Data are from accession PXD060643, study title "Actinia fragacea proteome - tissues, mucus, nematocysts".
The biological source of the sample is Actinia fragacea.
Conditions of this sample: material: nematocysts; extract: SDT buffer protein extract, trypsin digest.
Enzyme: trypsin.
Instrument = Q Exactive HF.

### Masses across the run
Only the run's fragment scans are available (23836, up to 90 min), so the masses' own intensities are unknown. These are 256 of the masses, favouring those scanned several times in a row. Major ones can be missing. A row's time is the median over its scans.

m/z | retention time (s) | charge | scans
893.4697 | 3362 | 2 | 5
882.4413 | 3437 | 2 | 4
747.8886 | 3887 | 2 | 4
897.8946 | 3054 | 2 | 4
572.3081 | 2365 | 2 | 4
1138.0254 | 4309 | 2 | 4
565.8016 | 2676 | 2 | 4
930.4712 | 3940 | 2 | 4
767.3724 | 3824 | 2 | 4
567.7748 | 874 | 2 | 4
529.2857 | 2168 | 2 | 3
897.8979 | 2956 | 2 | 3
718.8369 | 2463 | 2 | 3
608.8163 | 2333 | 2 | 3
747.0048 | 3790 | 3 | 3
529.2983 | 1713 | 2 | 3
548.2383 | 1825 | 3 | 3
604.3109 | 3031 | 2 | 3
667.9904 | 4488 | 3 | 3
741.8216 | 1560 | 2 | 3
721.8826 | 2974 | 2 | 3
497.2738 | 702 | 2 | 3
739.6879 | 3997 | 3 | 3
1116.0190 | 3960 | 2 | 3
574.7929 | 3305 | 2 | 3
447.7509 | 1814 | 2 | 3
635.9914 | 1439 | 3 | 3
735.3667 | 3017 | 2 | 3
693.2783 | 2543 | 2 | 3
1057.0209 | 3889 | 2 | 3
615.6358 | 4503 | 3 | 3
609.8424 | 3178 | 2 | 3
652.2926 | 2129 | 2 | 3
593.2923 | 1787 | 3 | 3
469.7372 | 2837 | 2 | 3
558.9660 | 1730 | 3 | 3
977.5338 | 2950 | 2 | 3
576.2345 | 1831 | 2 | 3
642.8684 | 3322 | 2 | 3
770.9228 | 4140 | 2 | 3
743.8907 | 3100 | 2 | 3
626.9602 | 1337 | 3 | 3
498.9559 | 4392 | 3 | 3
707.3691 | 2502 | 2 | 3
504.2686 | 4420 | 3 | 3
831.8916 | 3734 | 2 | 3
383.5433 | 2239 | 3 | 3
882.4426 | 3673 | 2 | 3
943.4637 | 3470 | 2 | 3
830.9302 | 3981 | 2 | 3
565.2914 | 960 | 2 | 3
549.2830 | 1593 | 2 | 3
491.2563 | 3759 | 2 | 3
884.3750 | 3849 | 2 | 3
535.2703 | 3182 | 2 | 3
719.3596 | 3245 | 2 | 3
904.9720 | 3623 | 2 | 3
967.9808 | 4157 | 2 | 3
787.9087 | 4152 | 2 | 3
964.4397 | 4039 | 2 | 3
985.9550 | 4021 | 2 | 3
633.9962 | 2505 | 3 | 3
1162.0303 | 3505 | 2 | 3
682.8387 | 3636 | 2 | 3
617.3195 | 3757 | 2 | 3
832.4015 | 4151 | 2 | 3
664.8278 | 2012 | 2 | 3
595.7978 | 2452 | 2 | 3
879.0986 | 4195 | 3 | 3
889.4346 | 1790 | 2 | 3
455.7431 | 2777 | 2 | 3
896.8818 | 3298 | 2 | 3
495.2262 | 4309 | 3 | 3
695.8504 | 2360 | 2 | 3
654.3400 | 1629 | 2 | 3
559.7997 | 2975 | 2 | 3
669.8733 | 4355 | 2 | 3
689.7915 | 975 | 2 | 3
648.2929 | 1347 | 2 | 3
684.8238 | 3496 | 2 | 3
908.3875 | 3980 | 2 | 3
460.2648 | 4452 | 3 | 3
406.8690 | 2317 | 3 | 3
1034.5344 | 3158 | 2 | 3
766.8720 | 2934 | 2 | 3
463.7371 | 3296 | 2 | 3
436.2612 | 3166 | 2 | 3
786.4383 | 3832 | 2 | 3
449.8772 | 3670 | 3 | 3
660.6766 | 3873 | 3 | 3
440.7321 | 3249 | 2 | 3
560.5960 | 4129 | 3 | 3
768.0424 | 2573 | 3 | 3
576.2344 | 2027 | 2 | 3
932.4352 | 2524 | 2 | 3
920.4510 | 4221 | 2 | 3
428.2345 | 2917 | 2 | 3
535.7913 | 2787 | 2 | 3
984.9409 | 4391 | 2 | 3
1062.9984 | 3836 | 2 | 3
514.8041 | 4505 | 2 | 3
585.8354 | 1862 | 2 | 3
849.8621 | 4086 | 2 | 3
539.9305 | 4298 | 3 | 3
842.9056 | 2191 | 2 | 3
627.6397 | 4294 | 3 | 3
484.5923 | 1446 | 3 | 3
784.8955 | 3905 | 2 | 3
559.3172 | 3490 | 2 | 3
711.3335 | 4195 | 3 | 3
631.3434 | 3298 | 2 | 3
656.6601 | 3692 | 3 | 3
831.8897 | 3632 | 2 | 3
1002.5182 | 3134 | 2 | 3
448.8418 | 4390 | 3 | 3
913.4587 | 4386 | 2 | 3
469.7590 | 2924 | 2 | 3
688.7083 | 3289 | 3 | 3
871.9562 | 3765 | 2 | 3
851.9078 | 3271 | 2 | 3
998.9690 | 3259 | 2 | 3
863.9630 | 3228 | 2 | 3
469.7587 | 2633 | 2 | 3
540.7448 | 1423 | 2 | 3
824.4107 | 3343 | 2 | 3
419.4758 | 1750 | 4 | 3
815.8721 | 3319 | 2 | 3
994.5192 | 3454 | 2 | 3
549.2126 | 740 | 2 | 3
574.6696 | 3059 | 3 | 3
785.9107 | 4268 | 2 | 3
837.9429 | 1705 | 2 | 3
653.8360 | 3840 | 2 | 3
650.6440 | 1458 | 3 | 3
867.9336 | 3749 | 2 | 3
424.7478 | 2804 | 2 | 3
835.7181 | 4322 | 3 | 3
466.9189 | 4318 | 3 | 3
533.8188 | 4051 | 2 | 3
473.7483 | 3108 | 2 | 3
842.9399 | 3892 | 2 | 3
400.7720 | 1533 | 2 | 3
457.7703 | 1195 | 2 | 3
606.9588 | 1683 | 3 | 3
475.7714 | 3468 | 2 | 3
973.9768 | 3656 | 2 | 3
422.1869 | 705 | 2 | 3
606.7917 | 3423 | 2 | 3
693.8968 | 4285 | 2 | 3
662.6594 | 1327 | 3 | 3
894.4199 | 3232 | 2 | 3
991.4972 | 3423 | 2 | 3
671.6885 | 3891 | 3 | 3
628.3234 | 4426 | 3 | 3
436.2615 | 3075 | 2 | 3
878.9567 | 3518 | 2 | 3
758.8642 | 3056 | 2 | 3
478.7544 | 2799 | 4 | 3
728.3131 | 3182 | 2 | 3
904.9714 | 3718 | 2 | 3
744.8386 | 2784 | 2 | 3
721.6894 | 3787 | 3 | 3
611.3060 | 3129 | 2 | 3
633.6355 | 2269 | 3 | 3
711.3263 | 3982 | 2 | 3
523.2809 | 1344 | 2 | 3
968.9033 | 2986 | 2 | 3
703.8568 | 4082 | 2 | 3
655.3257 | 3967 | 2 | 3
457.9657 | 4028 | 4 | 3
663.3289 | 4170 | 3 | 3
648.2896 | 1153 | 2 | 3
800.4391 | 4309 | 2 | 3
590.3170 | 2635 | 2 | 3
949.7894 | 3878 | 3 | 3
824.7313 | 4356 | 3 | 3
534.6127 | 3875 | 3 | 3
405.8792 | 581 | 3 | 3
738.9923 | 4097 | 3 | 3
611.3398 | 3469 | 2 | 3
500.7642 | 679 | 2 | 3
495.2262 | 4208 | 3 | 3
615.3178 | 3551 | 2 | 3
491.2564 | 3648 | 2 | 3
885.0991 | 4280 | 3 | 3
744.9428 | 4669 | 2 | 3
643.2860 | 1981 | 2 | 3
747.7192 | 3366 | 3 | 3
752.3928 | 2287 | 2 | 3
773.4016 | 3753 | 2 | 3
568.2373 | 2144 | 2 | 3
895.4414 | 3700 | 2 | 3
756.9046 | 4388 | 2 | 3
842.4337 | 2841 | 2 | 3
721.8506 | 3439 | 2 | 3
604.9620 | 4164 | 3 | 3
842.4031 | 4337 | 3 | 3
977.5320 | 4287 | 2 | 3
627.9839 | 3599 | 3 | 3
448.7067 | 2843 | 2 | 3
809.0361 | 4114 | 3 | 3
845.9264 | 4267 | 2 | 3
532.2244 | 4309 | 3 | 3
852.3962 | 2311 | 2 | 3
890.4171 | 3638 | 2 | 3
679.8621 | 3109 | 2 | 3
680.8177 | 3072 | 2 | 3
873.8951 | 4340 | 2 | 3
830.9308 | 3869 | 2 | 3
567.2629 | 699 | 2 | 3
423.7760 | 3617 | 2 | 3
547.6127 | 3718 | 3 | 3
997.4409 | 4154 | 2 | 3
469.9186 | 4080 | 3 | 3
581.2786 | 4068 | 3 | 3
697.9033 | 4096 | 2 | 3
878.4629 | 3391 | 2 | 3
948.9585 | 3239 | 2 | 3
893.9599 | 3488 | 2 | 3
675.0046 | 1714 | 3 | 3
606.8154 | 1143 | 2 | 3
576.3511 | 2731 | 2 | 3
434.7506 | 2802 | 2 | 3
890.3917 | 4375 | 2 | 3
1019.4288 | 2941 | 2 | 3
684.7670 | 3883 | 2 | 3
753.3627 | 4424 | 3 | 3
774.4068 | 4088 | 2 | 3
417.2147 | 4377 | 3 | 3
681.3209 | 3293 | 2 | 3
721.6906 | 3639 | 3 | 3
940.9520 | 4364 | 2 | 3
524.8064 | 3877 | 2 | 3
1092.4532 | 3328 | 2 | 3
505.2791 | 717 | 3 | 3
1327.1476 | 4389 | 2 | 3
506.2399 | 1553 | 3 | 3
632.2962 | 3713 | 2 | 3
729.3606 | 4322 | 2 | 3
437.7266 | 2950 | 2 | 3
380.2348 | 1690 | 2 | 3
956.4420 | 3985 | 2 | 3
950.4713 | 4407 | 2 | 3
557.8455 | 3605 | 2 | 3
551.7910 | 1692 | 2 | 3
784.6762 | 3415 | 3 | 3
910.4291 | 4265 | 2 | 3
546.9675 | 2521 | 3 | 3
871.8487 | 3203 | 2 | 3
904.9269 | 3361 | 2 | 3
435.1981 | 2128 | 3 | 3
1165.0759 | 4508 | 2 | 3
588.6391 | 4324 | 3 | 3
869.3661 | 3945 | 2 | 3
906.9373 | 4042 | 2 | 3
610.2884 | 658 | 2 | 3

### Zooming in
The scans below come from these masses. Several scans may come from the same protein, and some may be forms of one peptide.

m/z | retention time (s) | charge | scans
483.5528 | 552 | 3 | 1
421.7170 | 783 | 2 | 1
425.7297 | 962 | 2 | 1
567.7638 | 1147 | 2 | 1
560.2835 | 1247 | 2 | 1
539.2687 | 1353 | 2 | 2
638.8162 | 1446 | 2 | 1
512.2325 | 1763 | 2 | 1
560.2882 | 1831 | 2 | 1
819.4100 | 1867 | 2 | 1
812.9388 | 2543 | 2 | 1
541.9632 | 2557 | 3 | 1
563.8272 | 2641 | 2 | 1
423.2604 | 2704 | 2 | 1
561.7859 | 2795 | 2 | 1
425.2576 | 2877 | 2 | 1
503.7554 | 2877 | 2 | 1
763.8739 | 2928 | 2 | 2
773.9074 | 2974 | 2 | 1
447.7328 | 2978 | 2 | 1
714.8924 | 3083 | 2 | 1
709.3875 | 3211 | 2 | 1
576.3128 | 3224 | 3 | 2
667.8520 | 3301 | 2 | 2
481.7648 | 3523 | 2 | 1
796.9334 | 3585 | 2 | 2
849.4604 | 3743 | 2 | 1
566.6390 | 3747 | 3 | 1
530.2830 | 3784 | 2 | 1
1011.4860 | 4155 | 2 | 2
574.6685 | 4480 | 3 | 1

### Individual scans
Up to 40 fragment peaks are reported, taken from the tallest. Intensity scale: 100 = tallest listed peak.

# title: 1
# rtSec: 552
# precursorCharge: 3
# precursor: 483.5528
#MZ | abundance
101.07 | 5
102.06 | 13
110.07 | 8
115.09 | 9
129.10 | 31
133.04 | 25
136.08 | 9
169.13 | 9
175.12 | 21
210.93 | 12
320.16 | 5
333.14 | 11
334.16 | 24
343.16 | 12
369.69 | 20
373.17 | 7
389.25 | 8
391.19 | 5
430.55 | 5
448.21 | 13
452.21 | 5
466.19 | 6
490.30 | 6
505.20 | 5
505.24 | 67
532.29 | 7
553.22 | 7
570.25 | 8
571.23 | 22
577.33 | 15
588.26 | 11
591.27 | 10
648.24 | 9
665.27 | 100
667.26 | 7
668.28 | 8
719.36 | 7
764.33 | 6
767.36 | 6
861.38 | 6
Fragment matches: 175.12 y1 +R, 391.19 y3 +SE, 448.21 y4 +G, 505.24 y5 +G, 665.27 y6 +C(+57.02), 333.14 y6^2, 764.33 y7 +V, 861.38 y8 +P, 588.26 b5, 343.16 b6^2 +P, 648.24 y6-17, 570.25 b5-18, 571.23 b5-17, 668.28 b6-17, 334.16 b6-18^2, 767.36 b7-17, 101.07 a1, 102.06 immonium E, 133.04 immonium C(cam)
Candidate sequences:
1) QDKESPVC(+57.02)GGSER 0.99

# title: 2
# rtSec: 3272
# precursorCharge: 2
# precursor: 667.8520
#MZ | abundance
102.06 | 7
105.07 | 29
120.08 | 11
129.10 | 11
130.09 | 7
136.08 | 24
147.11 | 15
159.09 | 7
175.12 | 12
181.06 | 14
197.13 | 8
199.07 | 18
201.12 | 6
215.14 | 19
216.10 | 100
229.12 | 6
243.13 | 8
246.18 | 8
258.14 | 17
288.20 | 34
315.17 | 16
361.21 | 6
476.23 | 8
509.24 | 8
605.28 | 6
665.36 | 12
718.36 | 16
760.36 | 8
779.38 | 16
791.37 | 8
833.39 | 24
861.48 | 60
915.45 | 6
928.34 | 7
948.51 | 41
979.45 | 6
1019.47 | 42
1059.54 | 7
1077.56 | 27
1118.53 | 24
Fragment matches: 175.12 y1 +R, 288.20 y2 +L, 665.36 y5 +YVD, 861.48 y7 +PV, 948.51 y8 +S, 1077.56 y9 +E, 258.14 b3 +SGI, 1059.54 y9-18, 102.06 immonium E, 136.08 immonium Y
Candidate sequences:
1) SGIESPVYVDLR 0.99

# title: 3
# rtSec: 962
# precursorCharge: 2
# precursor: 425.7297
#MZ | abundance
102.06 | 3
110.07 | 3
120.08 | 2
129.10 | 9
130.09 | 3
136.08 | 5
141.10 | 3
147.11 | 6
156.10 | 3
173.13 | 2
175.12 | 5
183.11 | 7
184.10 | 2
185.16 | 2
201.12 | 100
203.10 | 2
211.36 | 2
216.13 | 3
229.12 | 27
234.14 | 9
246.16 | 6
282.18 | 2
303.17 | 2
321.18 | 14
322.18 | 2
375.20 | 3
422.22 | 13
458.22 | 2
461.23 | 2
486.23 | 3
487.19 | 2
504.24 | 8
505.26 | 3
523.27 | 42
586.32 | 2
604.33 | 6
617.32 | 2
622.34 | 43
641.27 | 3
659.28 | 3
Fragment matches: 147.11 y1 +K, 234.14 y2 +S, 321.18 y3 +S, 422.22 y4 +T, 523.27 y5 +T, 622.34 y6 +V, 229.12 b2 +DL, 129.10 y1-18, 130.09 y1-17, 216.13 y2-18, 303.17 y3-18, 203.10 y4-17^2, 505.26 y5-18, 604.33 y6-18, 201.12 a2
Candidate sequences:
1) DLVTTSSK 0.99

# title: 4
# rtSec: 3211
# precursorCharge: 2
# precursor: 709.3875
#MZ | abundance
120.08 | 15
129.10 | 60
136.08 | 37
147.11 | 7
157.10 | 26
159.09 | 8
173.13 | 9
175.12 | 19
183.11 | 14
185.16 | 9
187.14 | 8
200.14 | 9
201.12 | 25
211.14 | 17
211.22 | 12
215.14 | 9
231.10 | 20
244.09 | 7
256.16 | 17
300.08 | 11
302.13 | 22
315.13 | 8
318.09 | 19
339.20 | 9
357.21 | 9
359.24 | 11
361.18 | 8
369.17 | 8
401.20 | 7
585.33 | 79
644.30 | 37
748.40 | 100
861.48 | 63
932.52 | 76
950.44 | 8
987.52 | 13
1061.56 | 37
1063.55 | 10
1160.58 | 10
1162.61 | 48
Fragment matches: 175.12 y1 +R, 359.24 y3 +AI, 585.33 y5 +PE, 748.40 y6 +Y, 861.48 y7 +I, 932.52 y8 +A, 1061.56 y9 +E, 1162.61 y10 +T, 157.10 b2 +GV, 256.16 b3 +V, 357.21 b4 +T, 339.20 b4-18, 129.10 a2, 173.13 internal VT-28, 183.11 internal VT-18, 201.12 internal VT, 231.10 internal TE, 302.13 internal TEA, 401.20 internal VTEA, 136.08 immonium Y
Candidate sequences:
1) GVVTEAIYPEAIR 0.99

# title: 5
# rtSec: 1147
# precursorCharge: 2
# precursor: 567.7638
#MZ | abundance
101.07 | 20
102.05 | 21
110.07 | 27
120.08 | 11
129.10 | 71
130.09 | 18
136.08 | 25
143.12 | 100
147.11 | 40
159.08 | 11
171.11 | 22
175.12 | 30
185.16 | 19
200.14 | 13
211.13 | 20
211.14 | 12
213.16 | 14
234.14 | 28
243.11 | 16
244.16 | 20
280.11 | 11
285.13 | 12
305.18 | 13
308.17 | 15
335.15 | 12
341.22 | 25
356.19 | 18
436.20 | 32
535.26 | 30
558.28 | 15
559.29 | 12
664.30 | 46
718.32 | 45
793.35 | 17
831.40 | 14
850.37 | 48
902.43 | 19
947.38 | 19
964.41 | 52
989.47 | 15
Fragment matches: 175.12 y1 +R, 335.15 y2 +C(+57.02), 436.20 y3 +T, 535.26 y4 +V, 664.30 y5 +E, 793.35 y6 +E, 850.37 y7 +G, 964.41 y8 +N, 171.11 b2 +GI, 947.38 y8-17, 143.12 a2, 102.05 immonium E
Candidate sequences:
1) GINGEEVTC(+57.02)R 0.99

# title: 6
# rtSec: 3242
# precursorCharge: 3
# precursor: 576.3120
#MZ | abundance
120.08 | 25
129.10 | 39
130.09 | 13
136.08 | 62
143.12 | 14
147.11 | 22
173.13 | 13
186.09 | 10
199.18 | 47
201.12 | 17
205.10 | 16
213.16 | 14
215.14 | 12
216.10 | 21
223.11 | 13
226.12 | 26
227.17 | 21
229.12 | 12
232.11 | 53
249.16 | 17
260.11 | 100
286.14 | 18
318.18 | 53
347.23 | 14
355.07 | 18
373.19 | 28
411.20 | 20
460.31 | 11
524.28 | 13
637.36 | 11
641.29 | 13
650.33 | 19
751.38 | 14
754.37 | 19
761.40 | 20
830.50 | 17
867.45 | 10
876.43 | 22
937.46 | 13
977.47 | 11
Fragment matches: 147.11 y1 +K, 347.23 y3 +TV, 460.31 y4 +I, 761.40 y7 +DAD, 876.43 y8 +D, 977.47 y9 +T, 227.17 b2 +LL, 637.36 b6, 129.10 y1-18, 130.09 y1-17, 199.18 a2, 411.20 internal PQGQ, 524.28 internal PQGQL
Candidate sequences:
1) LLPQGQLTDDADITVK 0.99

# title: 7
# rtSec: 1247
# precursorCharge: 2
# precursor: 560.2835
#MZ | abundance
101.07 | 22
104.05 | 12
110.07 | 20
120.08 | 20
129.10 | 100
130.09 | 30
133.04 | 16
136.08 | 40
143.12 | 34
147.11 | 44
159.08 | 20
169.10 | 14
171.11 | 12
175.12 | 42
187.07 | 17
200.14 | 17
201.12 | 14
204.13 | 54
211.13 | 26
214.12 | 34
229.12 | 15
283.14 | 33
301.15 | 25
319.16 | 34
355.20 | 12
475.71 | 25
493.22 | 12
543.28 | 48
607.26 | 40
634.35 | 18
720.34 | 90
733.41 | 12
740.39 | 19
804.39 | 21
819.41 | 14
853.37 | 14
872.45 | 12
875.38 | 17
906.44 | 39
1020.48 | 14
Fragment matches: 175.12 y1 +R, 493.22 y4 +GC(+57.02)T, 607.26 y5 +N, 720.34 y6 +L, 819.41 y7 +V, 906.44 y8 +S, 1020.48 y9 +N, 214.12 b2 +VN, 301.15 b3 +S, 283.14 b3-18, 133.04 immonium C(cam)
Candidate sequences:
1) VNSVLNGC(+57.02)TR 0.99

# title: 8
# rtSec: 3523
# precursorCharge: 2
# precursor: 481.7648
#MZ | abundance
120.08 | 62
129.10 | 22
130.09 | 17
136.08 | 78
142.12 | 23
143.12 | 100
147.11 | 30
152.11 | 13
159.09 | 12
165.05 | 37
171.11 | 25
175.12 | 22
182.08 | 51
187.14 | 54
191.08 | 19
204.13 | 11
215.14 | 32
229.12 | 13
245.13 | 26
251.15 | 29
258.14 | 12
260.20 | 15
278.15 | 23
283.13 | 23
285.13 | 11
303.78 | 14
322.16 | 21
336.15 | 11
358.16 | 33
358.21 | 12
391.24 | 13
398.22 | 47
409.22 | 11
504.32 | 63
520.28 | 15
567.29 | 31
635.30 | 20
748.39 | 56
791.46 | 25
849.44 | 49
Fragment matches: 147.11 y1 +K, 278.15 y2 +M, 391.24 y3 +L, 520.28 y4 +E, 635.30 y5 +D, 748.39 y6 +L, 849.44 y7 +T, 215.14 b2 +LT, 129.10 y1-18, 130.09 y1-17, 187.14 a2, 358.16 internal LDE
Candidate sequences:
1) LTLDELMK 0.99

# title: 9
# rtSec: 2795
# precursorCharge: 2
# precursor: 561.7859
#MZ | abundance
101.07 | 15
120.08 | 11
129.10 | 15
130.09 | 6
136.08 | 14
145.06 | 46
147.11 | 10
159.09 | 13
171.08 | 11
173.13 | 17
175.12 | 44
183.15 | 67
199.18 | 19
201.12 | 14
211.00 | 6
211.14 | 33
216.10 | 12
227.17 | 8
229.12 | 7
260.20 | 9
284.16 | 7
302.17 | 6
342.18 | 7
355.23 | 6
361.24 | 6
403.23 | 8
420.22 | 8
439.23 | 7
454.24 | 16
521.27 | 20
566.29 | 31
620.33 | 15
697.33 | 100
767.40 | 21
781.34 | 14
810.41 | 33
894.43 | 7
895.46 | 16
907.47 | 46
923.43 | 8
Fragment matches: 175.12 y1 +R, 403.23 y3 +LD, 697.33 y5 +M(+15.99)F, 810.41 y6 +I, 907.47 y7 +P, 454.24 y7^2, 145.06 b2 +SG, 216.10 b3 +A, 183.15 internal PI-28, 201.12 internal LD-28, 211.14 internal PI, 229.12 internal LD, 120.08 immonium F
Candidate sequences:
1) SGAPIM(+15.99)FLDR 0.99

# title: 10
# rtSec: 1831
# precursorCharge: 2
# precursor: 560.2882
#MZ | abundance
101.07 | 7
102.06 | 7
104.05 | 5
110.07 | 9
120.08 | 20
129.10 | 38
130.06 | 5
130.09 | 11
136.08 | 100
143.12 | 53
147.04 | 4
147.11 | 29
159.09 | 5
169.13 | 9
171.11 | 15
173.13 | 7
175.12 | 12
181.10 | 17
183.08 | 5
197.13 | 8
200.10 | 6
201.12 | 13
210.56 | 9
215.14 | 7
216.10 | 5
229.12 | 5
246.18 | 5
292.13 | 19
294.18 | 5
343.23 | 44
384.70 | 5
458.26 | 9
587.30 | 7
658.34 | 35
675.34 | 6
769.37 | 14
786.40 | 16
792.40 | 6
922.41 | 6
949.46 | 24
Fragment matches: 147.11 y1 +K, 246.18 y2 +V, 343.23 y3 +P, 458.26 y4 +D, 587.30 y5 +E, 658.34 y6 +A, 786.40 y7 +Q, 949.46 y8 +Y, 171.11 b2 +GI, 129.10 y1-18, 130.09 y1-17, 769.37 y7-17, 384.70 y7-18^2, 143.12 a2, 169.13 internal PV-28, 197.13 internal PV, 200.10 internal QA, 292.13 internal YQ, 101.07 immonium Q, 102.06 immonium E, 136.08 immonium Y
Candidate sequences:
1) GIYQAEDPVK 0.99

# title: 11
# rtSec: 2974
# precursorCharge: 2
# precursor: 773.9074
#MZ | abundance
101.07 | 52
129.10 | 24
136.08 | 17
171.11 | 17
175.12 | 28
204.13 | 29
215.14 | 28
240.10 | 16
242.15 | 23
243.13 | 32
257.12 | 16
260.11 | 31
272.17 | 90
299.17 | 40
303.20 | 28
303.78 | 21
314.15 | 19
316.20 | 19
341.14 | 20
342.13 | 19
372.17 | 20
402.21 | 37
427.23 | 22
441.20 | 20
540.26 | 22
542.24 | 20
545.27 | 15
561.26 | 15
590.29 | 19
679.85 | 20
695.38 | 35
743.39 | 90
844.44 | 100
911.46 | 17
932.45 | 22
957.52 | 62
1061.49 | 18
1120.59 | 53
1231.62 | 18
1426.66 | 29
Fragment matches: 204.13 y2 +GK, 303.20 y3 +V, 743.39 y7, 844.44 y8 +T, 957.52 y9 +L, 1120.59 y10 +Y, 171.11 b2 +LG, 299.17 b3 +Q, 427.23 b4 +Q, 590.29 b5 +Y, 129.10 y1-18, 1231.62 y11-17, 679.85 y12-18^2, 215.14 internal LT, 257.12 internal QQ, 314.15 internal GQQ, 342.13 internal PDE, 441.20 internal PDEV, 540.26 internal PDEVV, 101.07 immonium Q, 136.08 immonium Y
Candidate sequences:
1) LGQQYLTPDEVVGK 0.99

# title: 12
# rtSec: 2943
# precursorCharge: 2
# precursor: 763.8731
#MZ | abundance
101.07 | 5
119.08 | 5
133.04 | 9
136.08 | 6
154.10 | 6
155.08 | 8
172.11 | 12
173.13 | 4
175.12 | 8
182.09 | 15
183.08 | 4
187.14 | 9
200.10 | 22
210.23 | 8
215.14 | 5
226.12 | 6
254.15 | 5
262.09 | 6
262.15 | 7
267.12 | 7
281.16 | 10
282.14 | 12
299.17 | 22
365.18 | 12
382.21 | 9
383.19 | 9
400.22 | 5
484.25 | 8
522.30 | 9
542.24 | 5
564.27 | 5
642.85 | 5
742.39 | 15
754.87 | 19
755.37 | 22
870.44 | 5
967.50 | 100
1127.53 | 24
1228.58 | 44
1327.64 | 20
Fragment matches: 175.12 y1 +R, 262.15 y2 +S, 522.30 y4 +FL, 742.39 y6 +GY, 870.44 y7 +Q, 967.50 y8 +P, 484.25 y8^2, 1127.53 y9 +C(+57.02), 564.27 y9^2, 1228.58 y10 +T, 1327.64 y11 +V, 200.10 b2 +QA, 299.17 b3 +V, 400.22 b4 +T, 182.09 b2-18, 183.08 b2-17, 281.16 b3-18, 282.14 b3-17, 382.21 b4-18, 383.19 b4-17, 542.24 b5-18, 101.07 a1, 172.11 a2, 754.87 p-18^2, 226.12 internal PQ, 262.09 internal TC(+57.02), 133.04 immonium C(cam), 136.08 immonium Y, 755.37 p-18^2 iso1
Candidate sequences:
1) QAVTC(+57.02)PQGYFLSR 0.99

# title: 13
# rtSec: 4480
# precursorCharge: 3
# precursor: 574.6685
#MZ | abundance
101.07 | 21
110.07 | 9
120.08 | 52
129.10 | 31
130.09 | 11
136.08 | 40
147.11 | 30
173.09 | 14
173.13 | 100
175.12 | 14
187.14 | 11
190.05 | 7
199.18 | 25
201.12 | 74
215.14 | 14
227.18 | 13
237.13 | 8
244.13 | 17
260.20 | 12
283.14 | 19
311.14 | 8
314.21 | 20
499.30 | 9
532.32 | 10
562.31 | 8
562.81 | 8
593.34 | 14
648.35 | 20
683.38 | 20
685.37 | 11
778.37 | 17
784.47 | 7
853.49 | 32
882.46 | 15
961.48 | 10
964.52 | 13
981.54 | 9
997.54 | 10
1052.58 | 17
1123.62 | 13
Fragment matches: 147.11 y1 +K, 260.20 y2 +I, 683.38 y7, 853.49 y9 +GI, 981.54 y10 +Q, 1052.58 y11 +A, 1123.62 y12 +A, 562.31 y12^2, 648.35 y14^2 +TA, 201.12 b2 +TV, 314.21 b3 +L, 129.10 y1-18, 130.09 y1-17, 964.52 y10-17, 173.13 a2, 173.09 internal TA, 187.14 internal IT-28, 199.18 internal LI-28, 215.14 internal IT, 227.18 internal LI, 244.13 internal TAA, 101.07 immonium Q, 110.07 immonium H, 562.81 y12^2 iso1
Candidate sequences:
1) TVLITAAAQGIGHASAIK 0.99

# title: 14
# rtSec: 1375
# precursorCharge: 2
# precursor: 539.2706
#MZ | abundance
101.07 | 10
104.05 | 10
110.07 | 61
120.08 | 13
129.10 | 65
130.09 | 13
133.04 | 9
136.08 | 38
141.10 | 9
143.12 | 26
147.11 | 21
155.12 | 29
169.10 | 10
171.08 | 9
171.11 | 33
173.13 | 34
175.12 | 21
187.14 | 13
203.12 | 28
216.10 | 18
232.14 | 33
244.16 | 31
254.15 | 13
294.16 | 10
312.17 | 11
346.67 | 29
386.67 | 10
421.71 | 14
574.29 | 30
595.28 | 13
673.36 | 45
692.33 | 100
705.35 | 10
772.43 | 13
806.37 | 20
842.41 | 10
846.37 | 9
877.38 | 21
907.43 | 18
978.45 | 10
Fragment matches: 175.12 y1 +R, 232.14 y2 +G, 595.28 y5 +TFD, 692.33 y6 +P, 346.67 y6^2, 806.37 y7 +N, 907.43 y8 +T, 978.45 y9 +A, 171.11 b2 +VA, 254.15 b3-18, 143.12 a2, 244.16 a3, 120.08 immonium F
Candidate sequences:
1) VATNPTFDGR 0.99
Another precursor seems to contribute: KLDYGQHVVSGTPGR/3 at m/z 538.62, with 574.29 y6, 673.36 y7, 705.35 b6, 772.43 y8, 842.41 b7

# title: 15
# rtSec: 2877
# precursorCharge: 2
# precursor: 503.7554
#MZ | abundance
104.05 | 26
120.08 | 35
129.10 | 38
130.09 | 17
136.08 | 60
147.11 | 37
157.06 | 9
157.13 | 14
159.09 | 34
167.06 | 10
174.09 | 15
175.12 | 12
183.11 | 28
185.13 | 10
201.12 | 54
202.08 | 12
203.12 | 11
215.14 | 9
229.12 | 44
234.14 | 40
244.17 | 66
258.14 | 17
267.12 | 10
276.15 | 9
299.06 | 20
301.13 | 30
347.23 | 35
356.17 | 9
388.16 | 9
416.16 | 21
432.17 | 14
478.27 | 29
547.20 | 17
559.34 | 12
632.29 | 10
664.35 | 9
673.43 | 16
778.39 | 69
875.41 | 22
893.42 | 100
Fragment matches: 147.11 y1 +K, 234.14 y2 +S, 347.23 y3 +L, 478.27 y4 +M, 664.35 y5 +W, 778.39 y7 +GG, 893.42 y8 +D, 229.12 b2 +ID, 129.10 y1-18, 130.09 y1-17, 875.41 y8-18, 201.12 a2, 258.14 a3, 301.13 internal GGW, 416.16 internal DGGW, 432.17 internal GGWM, 104.05 immonium M, 159.09 immonium W
Candidate sequences:
1) IDGGWMLSK 0.99

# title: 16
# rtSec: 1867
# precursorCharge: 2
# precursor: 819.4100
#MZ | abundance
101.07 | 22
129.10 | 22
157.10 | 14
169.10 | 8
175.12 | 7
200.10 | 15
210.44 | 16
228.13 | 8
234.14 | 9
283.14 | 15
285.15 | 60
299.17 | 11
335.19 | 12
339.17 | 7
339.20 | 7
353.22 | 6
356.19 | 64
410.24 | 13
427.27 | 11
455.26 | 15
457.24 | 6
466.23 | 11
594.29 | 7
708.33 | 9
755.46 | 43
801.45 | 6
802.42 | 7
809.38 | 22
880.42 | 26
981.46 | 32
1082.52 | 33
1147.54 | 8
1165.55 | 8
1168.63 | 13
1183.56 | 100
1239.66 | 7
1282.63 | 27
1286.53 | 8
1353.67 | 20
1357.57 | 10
Fragment matches: 234.14 y2 +SK, 335.19 y3 +T, 466.23 y4 +M, 594.29 y5 +Q, 708.33 y6 +N, 809.38 y7 +T, 880.42 y8 +A, 981.46 y9 +T, 1082.52 y10 +T, 1183.56 y11 +T, 1282.63 y12 +V, 1353.67 y13 +A, 157.10 b2 +GV, 285.15 b3 +Q, 356.19 b4 +A, 455.26 b5 +V, 1165.55 y11-18, 339.17 b4-17, 129.10 a2, 427.27 a5, 200.10 internal QA, 228.13 internal VQ, 299.17 internal VQA, 101.07 immonium Q
Candidate sequences:
1) GVQAVTTTATNQMTSK 0.99

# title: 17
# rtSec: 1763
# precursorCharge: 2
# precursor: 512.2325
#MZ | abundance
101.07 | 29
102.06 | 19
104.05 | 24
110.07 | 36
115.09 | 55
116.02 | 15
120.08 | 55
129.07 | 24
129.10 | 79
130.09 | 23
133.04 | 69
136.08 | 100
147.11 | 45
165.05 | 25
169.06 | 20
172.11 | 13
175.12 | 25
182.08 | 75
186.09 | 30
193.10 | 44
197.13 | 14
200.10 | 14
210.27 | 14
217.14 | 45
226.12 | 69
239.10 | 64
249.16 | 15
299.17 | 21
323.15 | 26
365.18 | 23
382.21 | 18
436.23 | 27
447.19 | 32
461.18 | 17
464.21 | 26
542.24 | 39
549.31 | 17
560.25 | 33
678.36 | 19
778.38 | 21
Compared with scan 12, the neutral mass is about 503.28 Da lighter. The peaks in common include that scan's b2 and b3. Moved by the same mass: that scan's y6 to 239.10 (y2 here), y8 to 464.21 (y4 here).
Fragment matches: 182.08 y1 +Y, 239.10 y2 +G, 464.21 y4 +PQ, 200.10 b2 +QA, 299.17 b3 +V, 560.25 b5 +TC(+57.02), 447.19 y4-17, 382.21 b4-18, 542.24 b5-18, 101.07 a1, 133.04 immonium C(cam), 136.08 immonium Y
Candidate sequences:
1) QAVTC(+57.02)PQGY 0.99

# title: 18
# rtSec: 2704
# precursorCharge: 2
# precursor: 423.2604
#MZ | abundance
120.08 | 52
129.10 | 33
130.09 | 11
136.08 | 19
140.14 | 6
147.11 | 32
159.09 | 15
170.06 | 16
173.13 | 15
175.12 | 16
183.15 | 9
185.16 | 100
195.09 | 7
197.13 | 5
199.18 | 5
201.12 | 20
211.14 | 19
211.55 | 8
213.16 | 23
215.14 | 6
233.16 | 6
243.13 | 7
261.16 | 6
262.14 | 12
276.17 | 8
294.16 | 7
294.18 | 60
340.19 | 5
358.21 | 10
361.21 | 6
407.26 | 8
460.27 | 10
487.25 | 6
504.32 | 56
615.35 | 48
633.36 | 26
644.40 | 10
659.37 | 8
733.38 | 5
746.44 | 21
Fragment matches: 147.11 y1 +K, 294.18 y2 +F, 407.26 y3 +L, 504.32 y4 +P, 633.36 y5 +E, 746.44 y6 +I, 213.16 b2 +VI, 129.10 y1-18, 130.09 y1-17, 276.17 y2-18, 615.35 y5-18, 185.16 a2, 183.15 internal PL-28, 211.14 internal PL, 215.14 internal IE-28, 233.16 internal LF-28, 243.13 internal IE, 261.16 internal LF, 340.19 internal IEP, 358.21 internal PLF, 487.25 internal EPLF, 120.08 immonium F
Candidate sequences:
1) VIEPLFK 0.99

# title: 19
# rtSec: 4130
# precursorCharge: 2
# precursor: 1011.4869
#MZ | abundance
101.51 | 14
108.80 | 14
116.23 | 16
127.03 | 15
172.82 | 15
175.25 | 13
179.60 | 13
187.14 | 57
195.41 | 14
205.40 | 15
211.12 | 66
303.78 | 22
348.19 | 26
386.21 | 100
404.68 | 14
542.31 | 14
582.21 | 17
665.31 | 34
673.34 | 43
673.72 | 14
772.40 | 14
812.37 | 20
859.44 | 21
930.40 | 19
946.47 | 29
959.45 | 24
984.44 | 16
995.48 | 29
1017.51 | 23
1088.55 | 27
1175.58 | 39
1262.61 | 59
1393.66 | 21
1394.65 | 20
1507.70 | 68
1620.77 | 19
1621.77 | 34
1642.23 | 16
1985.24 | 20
Fragment matches: 386.21 y3 +PNR, 542.31 y5 +GV, 673.34 y6 +M, 772.40 y7 +V, 859.44 y8 +S, 946.47 y9 +S, 1017.51 y10 +A, 1088.55 y11 +A, 1175.58 y12 +S, 1262.61 y13 +S, 1393.66 y14 +M, 1507.70 y15 +N, 1620.77 y16 +I, 1621.77 y16 iso1
Candidate sequences:
1) GSGSIINMSSAASSVMGVPNR 0.99

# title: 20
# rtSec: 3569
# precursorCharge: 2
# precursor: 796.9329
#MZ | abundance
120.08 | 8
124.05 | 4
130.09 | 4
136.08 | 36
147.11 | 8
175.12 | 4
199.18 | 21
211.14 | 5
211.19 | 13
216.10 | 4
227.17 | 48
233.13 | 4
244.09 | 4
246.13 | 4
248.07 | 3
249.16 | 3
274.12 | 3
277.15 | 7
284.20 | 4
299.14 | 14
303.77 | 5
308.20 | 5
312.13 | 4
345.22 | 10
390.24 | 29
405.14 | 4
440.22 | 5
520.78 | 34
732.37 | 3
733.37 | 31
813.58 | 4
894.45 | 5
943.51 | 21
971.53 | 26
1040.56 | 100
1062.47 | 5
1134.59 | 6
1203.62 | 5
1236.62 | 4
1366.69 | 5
Fragment matches: 147.11 y1 +K, 733.37 y7, 943.51 y9 +PI, 1040.56 y10 +P, 520.78 y10^2, 1203.62 y11 +Y, 1366.69 y12 +Y, 227.17 b2 +IL, 390.24 b3 +Y, 130.09 y1-17, 199.18 a2, 211.14 internal PI, 249.16 internal LY-28, 277.15 internal LY, 308.20 internal PPI, 440.22 internal LYY, 136.08 immonium Y
Candidate sequences:
1) ILYYPPIPDSSTVK 0.90

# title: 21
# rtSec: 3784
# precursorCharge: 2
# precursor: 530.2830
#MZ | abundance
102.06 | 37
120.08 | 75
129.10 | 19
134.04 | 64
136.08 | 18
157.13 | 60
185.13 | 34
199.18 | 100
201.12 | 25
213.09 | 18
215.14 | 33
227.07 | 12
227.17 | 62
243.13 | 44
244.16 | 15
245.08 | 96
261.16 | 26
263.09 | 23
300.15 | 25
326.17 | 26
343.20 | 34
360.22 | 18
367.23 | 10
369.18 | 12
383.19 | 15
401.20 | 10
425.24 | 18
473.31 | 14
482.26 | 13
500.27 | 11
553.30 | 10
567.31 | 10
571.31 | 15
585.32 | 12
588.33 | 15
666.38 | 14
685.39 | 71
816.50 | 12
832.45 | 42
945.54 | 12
Fragment matches: no ion series assigned
Candidate sequences: unidentified

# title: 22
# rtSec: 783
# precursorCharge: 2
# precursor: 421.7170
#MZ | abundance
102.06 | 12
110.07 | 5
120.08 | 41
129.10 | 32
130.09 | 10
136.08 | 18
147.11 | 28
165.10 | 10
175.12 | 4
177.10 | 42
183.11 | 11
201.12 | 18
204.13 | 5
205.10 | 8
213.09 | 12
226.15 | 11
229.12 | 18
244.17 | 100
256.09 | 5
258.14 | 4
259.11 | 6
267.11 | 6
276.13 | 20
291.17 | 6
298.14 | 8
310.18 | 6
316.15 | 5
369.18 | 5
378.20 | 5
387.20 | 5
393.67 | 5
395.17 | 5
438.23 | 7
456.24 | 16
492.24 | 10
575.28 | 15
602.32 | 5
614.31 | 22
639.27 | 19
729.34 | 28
Fragment matches: 147.11 y1 +K, 244.17 y2 +P, 456.24 y4 +PD, 614.31 y6 +SA, 729.34 y7 +D, 229.12 b2 +ID, 316.15 b3 +S, 129.10 y1-18, 130.09 y1-17, 226.15 y2-18, 438.23 y4-18, 298.14 b3-18, 369.18 b4-18, 201.12 a2, 213.09 internal PD
Candidate sequences:
1) IDSAPDPK 0.99
Another precursor seems to contribute: GFM(+15.99)NSSGK/2 at m/z 422.19, with 204.13 y2, 205.10 b2, 291.17 y3, 378.20 y4, 492.24 y5, 639.27 y6

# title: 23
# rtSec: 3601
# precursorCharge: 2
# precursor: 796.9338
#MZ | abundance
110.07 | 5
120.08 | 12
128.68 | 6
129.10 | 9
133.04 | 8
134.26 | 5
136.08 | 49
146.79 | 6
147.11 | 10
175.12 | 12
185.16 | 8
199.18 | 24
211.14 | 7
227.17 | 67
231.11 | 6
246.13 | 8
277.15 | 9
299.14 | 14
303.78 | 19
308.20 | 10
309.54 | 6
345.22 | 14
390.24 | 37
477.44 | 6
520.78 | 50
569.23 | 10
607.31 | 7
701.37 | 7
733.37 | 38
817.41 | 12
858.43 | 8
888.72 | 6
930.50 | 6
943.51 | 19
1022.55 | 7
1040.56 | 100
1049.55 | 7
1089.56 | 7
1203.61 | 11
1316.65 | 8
Same precursor as scan 20. Recurring here: scan 20's b2, b3, y1, y7, y9, y10 and y10^2.
Fragment matches: 147.11 y1 +K, 733.37 y7, 943.51 y9 +PI, 1040.56 y10 +P, 520.78 y10^2, 227.17 b2 +IL, 390.24 b3 +Y, 129.10 y1-18, 1022.55 y10-18, 199.18 a2, 211.14 internal PI, 277.15 internal LY, 308.20 internal PPI, 607.31 internal PPIPDS, 136.08 immonium Y
Candidate sequences:
1) ILYYPPIPDSSTVK 0.90

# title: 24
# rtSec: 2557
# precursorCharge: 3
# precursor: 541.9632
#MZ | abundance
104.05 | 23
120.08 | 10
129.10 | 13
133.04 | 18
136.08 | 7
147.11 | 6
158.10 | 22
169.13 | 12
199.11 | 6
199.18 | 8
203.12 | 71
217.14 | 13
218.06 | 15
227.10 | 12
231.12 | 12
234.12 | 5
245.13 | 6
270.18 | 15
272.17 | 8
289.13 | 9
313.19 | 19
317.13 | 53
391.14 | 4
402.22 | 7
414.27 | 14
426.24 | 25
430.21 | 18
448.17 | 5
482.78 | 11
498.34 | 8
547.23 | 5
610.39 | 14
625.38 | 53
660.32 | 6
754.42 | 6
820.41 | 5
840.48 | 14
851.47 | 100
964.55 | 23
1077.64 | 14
Fragment matches: 272.17 y2 +PR, 625.38 y5 +PQK, 313.19 y5^2, 754.42 y6 +E, 851.47 y7 +P, 426.24 y7^2, 964.55 y8 +L, 482.78 y8^2, 1077.64 y9 +I, 231.12 b2 +MV, 391.14 b3 +C(+57.02), 448.17 b4 +G, 547.23 b5 +V, 660.32 b6 +I, 203.12 a2, 199.11 internal PE-28, 218.06 internal C(+57.02)G, 227.10 internal PE, 270.18 internal GVI, 317.13 internal VC(+57.02)G, 430.21 internal C(+57.02)GVI, 104.05 immonium M, 133.04 immonium C(cam)
Candidate sequences:
1) MVC(+57.02)GVILPEPQKPR 0.99

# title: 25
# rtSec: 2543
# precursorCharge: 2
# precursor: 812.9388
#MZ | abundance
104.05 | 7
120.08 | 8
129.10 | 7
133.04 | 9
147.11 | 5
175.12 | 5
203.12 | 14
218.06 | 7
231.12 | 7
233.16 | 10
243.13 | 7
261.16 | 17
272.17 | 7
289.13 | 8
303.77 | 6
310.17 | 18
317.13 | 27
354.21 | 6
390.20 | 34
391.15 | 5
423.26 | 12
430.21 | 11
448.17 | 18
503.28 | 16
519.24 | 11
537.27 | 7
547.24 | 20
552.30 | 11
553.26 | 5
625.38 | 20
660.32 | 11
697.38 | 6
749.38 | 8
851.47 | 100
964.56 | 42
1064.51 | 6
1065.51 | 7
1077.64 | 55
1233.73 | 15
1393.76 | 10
Fragment matches: 175.12 y1 +R, 272.17 y2 +P, 625.38 y5 +PQK, 851.47 y7 +PE, 964.56 y8 +L, 1077.64 y9 +I, 1233.73 y11 +GV, 1393.76 y12 +C(+57.02), 697.38 y12^2, 231.12 b2 +MV, 391.15 b3 +C(+57.02), 448.17 b4 +G, 547.24 b5 +V, 660.32 b6 +I, 203.12 a2, 519.24 a5, 218.06 internal C(+57.02)G, 317.13 internal VC(+57.02)G, 354.21 internal PQK, 430.21 internal C(+57.02)GVI, 104.05 immonium M, 133.04 immonium C(cam)
Candidate sequences:
1) MVC(+57.02)GVILPEPQKPR at M+1 0.99

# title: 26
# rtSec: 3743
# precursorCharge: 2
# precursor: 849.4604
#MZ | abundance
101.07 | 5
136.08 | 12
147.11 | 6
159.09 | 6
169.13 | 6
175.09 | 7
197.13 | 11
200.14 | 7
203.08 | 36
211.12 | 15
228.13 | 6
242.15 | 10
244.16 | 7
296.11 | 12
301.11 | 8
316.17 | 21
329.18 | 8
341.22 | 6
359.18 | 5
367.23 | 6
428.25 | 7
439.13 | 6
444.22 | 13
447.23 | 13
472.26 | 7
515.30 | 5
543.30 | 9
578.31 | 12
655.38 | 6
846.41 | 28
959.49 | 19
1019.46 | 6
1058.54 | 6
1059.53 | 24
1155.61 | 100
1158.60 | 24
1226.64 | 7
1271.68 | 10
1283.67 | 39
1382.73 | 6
Fragment matches: 447.23 y5, 846.41 y9, 959.49 y10 +I, 1155.61 y12 +PV, 578.31 y12^2, 1226.64 y13 +A, 1283.67 y14 +G, 1382.73 y15 +V, 203.08 b2 +AM, 316.17 b3 +L, 472.26 b5 +VG, 543.30 b6 +A, 175.09 a2, 515.30 a6, 169.13 internal PV-28, 197.13 internal PV, 200.14 internal LN-28, 228.13 internal LN, 341.22 internal LVGA, 367.23 internal PVIG
Candidate sequences:
1) AMLVGAPVIGLNDSGGAR 0.90
Another precursor seems to contribute: VSIQIVGDDLTVTNPK/2 at m/z 849.96, with 147.11 y1, 244.16 y2, 428.25 b4, 1059.53 y10, 1158.60 y11, 1271.68 y12

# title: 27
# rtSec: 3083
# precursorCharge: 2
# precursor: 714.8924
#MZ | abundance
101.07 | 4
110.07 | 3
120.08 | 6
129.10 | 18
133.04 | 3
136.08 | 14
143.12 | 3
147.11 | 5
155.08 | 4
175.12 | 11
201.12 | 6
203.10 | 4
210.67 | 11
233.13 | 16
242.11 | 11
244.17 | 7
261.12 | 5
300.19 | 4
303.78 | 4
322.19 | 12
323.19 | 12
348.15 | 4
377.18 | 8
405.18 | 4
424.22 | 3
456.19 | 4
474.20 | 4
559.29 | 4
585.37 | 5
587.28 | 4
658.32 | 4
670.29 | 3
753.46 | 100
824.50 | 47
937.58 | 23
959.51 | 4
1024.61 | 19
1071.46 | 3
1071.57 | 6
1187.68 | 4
Fragment matches: 175.12 y1 +R, 585.37 y5, 753.46 y7 +PA, 824.50 y8 +A, 937.58 y9 +L, 1024.61 y10 +S, 1187.68 y11 +Y, 242.11 b3 +SGP, 405.18 b4 +Y, 474.20 b5-18, 587.28 b6-18, 658.32 b7-18, 377.18 a4, 155.08 internal GP, 201.12 internal SL, 233.13 internal PY-28, 261.12 internal PY, 348.15 internal PYS, 136.08 immonium Y
Candidate sequences:
1) SGPYSLAPAPTIVR 0.90

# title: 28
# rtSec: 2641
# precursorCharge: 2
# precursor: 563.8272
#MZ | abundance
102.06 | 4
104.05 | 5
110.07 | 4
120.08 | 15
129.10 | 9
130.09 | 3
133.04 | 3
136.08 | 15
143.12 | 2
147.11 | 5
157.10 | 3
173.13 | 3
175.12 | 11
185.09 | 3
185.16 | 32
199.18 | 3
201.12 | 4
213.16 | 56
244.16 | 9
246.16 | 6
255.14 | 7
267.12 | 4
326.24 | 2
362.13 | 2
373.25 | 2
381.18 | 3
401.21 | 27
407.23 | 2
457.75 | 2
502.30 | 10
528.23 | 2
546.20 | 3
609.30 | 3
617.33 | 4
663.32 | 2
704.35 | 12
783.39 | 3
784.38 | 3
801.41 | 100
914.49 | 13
Fragment matches: 175.12 y1 +R, 373.25 y3 +VV, 502.30 y4 +E, 617.33 y5 +D, 704.35 y6 +S, 801.41 y7 +P, 401.21 y7^2, 914.49 y8 +I, 457.75 y8^2, 213.16 b2 +VL, 326.24 b3 +I, 783.39 y7-18, 784.38 y7-17, 185.16 a2, 157.10 internal PS-28, 185.09 internal PS, 528.23 internal PSDEV, 102.06 immonium E
Candidate sequences:
1) VLIPSDEVVR 0.99

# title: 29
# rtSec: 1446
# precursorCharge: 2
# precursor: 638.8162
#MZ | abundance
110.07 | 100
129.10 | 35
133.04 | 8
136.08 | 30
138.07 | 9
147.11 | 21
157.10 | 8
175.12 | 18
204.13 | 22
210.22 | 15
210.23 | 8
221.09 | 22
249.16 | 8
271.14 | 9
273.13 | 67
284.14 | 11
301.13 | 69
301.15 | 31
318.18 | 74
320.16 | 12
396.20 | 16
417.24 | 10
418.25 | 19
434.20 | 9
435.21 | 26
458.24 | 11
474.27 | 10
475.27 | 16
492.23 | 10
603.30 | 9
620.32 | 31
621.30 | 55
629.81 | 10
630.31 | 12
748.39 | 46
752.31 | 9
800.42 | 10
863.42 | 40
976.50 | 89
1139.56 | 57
Fragment matches: 175.12 y1 +R, 748.39 y7, 863.42 y8 +D, 976.50 y9 +L, 1139.56 y10 +Y, 301.13 b2 +HY, 396.20 b3-18, 273.13 a2, 629.81 p-18^2, 110.07 immonium H, 136.08 immonium Y, 630.31 p-18^2 iso1
Candidate sequences:
1) HYLDGTTNISR 0.99

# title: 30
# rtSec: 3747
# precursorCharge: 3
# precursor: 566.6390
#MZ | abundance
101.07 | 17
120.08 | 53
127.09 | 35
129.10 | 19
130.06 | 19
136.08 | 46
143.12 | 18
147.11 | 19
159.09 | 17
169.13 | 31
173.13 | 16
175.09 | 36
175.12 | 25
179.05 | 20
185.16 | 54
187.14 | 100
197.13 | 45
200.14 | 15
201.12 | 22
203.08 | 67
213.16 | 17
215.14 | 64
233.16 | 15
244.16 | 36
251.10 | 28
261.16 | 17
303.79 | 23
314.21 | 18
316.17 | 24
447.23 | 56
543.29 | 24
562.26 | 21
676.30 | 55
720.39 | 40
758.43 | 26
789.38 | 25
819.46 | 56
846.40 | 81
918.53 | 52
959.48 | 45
Same neutral mass as scan 26, at another charge and at about the same time. Recurring here: that scan's b2, b3, b6, y5, y9 and y10.
Fragment matches: 175.12 y1 +R, 447.23 y5, 562.26 y6 +D, 676.30 y7 +N, 789.38 y8 +L, 846.40 y9 +G, 959.48 y10 +I, 203.08 b2 +AM, 316.17 b3 +L, 543.29 b6 +VGA, 175.09 a2
Candidate sequences:
1) AMLVGAPVIGLNDSGGAR 0.99

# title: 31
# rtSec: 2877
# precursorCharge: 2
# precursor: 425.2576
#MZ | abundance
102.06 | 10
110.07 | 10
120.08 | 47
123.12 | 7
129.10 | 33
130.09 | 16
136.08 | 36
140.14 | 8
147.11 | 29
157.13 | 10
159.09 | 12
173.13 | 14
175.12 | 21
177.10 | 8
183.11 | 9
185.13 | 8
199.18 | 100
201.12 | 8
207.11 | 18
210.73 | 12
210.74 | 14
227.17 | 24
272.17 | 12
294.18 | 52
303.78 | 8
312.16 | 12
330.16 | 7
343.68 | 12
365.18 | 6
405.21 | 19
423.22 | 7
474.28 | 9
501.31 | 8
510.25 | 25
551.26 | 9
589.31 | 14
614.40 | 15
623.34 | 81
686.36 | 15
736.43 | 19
Fragment matches: 147.11 y1 +K, 294.18 y2 +F, 423.22 y3 +E, 510.25 y4 +S, 623.34 y5 +L, 736.43 y6 +I, 227.17 b2 +LI, 129.10 y1-18, 130.09 y1-17, 405.21 y3-18, 199.18 a2, 173.13 internal LS-28, 183.11 internal LS-18, 201.12 internal LS, 312.16 internal LSE-18, 330.16 internal LSE, 102.06 immonium E, 120.08 immonium F
Candidate sequences:
1) LILSEFK 0.95

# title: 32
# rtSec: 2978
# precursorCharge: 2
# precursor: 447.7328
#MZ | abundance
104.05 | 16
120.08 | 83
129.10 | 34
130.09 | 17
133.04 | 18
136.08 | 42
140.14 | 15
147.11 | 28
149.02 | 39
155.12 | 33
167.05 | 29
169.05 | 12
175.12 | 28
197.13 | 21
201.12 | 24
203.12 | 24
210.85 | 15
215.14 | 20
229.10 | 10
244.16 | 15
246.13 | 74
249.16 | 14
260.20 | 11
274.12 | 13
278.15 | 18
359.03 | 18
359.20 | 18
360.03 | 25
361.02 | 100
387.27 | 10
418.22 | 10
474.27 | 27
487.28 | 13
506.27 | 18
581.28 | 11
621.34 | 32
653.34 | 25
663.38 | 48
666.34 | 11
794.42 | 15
Fragment matches: 147.11 y1 +K, 278.15 y2 +M, 474.27 y4 +PV, 621.34 y5 +F, 274.12 b2 +C(+57.02)I, 129.10 y1-18, 130.09 y1-17, 359.20 y6-17^2, 133.04 a1, 246.13 a2, 104.05 immonium M, 120.08 immonium F
Candidate sequences:
1) C(+57.02)IFPVMK 0.95

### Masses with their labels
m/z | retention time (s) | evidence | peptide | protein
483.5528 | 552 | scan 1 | QDKESPVC(+57.02)GGSER | Integrin beta (A0A6P8I3A9)
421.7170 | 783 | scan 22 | IDSAPDPK | Dehydrogenase/reductase SDR family member 6 (A0A6P8HG57)
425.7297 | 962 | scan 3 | DLVTTSSK | Uncharacterized protein LOC116292101 (A0A6P8HFM3)
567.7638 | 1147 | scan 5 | GINGEEVTC(+57.02)R | LOW QUALITY PROTEIN: atlastin-2-like (A0A6P8HQY9)
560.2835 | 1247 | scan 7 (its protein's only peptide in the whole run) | VNSVLNGC(+57.02)TR | Mitochondrial import inner membrane translocase subunit Tim23-like (A0A6P8H8W4) (rests on one peptide)
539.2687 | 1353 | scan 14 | VATNPTFDGR | LOW QUALITY PROTEIN: atlastin-2-like (A0A6P8HQY9)
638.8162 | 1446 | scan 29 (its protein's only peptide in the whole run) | HYLDGTTNISR | Xaa-Pro aminopeptidase 1-like isoform X1 (A0A6P8I7U4) (rests on one peptide)
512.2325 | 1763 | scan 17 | QAVTC(+57.02)PQGY | Uncharacterized protein LOC116293367 (A0A6P8HVM5)
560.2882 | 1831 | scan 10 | GIYQAEDPVK | Uridine 5'-monophosphate synthase (A0A6P8HD47)
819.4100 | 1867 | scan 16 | GVQAVTTTATNQMTSK | LOW QUALITY PROTEIN: atlastin-2-like (A0A6P8HQY9)
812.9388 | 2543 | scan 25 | MVC(+57.02)GVILPEPQKPR at M+1 | Uncharacterized protein LOC116292101 (A0A6P8HFM3)
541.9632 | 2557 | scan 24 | MVC(+57.02)GVILPEPQKPR | Uncharacterized protein LOC116292101 (A0A6P8HFM3)
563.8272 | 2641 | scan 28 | VLIPSDEVVR | LOW QUALITY PROTEIN: 2-oxoglutarate-dependent dioxygenase htyE-like (A0A6P8HQ31)
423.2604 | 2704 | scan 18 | VIEPLFK | Serine/threonine protein phosphatase 2A regulatory subunit (A0A6P8I9N9)
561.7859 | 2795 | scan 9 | SGAPIM(+15.99)FLDR | Uncharacterized protein LOC116293367 (A0A6P8HVM5)
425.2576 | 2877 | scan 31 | LILSEFK | protein O-GlcNAcase (A0A6P8HTY2)
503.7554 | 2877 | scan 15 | IDGGWMLSK | Dehydrogenase/reductase SDR family member 6 (A0A6P8HG57)
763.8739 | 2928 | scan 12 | QAVTC(+57.02)PQGYFLSR | Uncharacterized protein LOC116293367 (A0A6P8HVM5)
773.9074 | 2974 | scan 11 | LGQQYLTPDEVVGK | Uridine 5'-monophosphate synthase (A0A6P8HD47)
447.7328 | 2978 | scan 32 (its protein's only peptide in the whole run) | C(+57.02)IFPVMK | Retinol dehydrogenase 8-like (A0A6P8IPD8) (rests on one peptide)
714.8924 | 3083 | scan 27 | SGPYSLAPAPTIVR | protein O-GlcNAcase (A0A6P8HTY2)
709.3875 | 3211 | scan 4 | GVVTEAIYPEAIR | Serine/threonine protein phosphatase 2A regulatory subunit (A0A6P8I9N9)
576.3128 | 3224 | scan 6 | LLPQGQLTDDADITVK | Uncharacterized protein LOC116292101 (A0A6P8HFM3)
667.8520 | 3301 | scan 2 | SGIESPVYVDLR | Uridine 5'-monophosphate synthase (A0A6P8HD47)
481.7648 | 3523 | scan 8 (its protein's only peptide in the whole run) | LTLDELMK | Double-stranded RNA-specific adenosine deaminase-like (A0A6P8GWM2) (rests on one peptide)
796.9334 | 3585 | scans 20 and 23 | ILYYPPIPDSSTVK | LOW QUALITY PROTEIN: 2-oxoglutarate-dependent dioxygenase htyE-like (A0A6P8HQ31)
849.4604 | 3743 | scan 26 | AMLVGAPVIGLNDSGGAR | Propionyl-CoA carboxylase beta chain, mitochondrial (A0A6P8H929)
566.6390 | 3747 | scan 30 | AMLVGAPVIGLNDSGGAR | Propionyl-CoA carboxylase beta chain, mitochondrial (A0A6P8H929)
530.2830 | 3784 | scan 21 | not assigned | -
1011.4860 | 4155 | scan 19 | GSGSIINMSSAASSVMGVPNR | Dehydrogenase/reductase SDR family member 6 (A0A6P8HG57)
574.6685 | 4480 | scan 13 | TVLITAAAQGIGHASAIK | Dehydrogenase/reductase SDR family member 6 (A0A6P8HG57)

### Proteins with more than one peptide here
- Scans 2, 10 and 11: 3 peptides of Uridine 5'-monophosphate synthase (LOC116291302, A0A6P8HD47, Actinia tenebrosa). These scans cover residues 27-38, 420-433 and 444-453 of its 471 residues.
- Scans 3, 6, 24 and 25: 3 peptides of Uncharacterized protein LOC116292101 (LOC116292101, A0A6P8HFM3, Actinia tenebrosa). These scans cover residues 56-85 and 140-147 of its 220 residues.
- Scans 4 and 18: 2 peptides of Serine/threonine protein phosphatase 2A regulatory subunit (LOC116300572, A0A6P8I9N9, Actinia tenebrosa). These scans cover residues 138-150 and 376-382 of its 588 residues.
- Scans 5, 14 and 16: 3 peptides of LOW QUALITY PROTEIN: atlastin-2-like (LOC116294503, A0A6P8HQY9, Actinia tenebrosa). These scans cover residues 276-285, 314-323 and 530-545 of its 548 residues.
- Scans 9, 12 and 17: 3 peptides of Uncharacterized protein LOC116293367 (LOC116293367, A0A6P8HVM5, Actinia tenebrosa). These scans cover residues 107-129 of its 154 residues.
- Scans 13, 15, 19 and 22: 4 peptides of Dehydrogenase/reductase SDR family member 6 (LOC116290964, A0A6P8HG57, Actinia tenebrosa). These scans cover residues 14-31, 131-151, 196-203 and 246-254 of its 254 residues.
- Scans 20, 23 and 28: 2 peptides of LOW QUALITY PROTEIN: 2-oxoglutarate-dependent dioxygenase htyE-like (LOC116293852, A0A6P8HQ31, Actinia tenebrosa). These scans cover residues 188-201 and 269-278 of its 326 residues.
- Scans 27 and 31: 2 peptides of protein O-GlcNAcase (LOC116292862, A0A6P8HTY2, Actinia tenebrosa). These scans cover residues 426-439 and 527-533 of its 877 residues.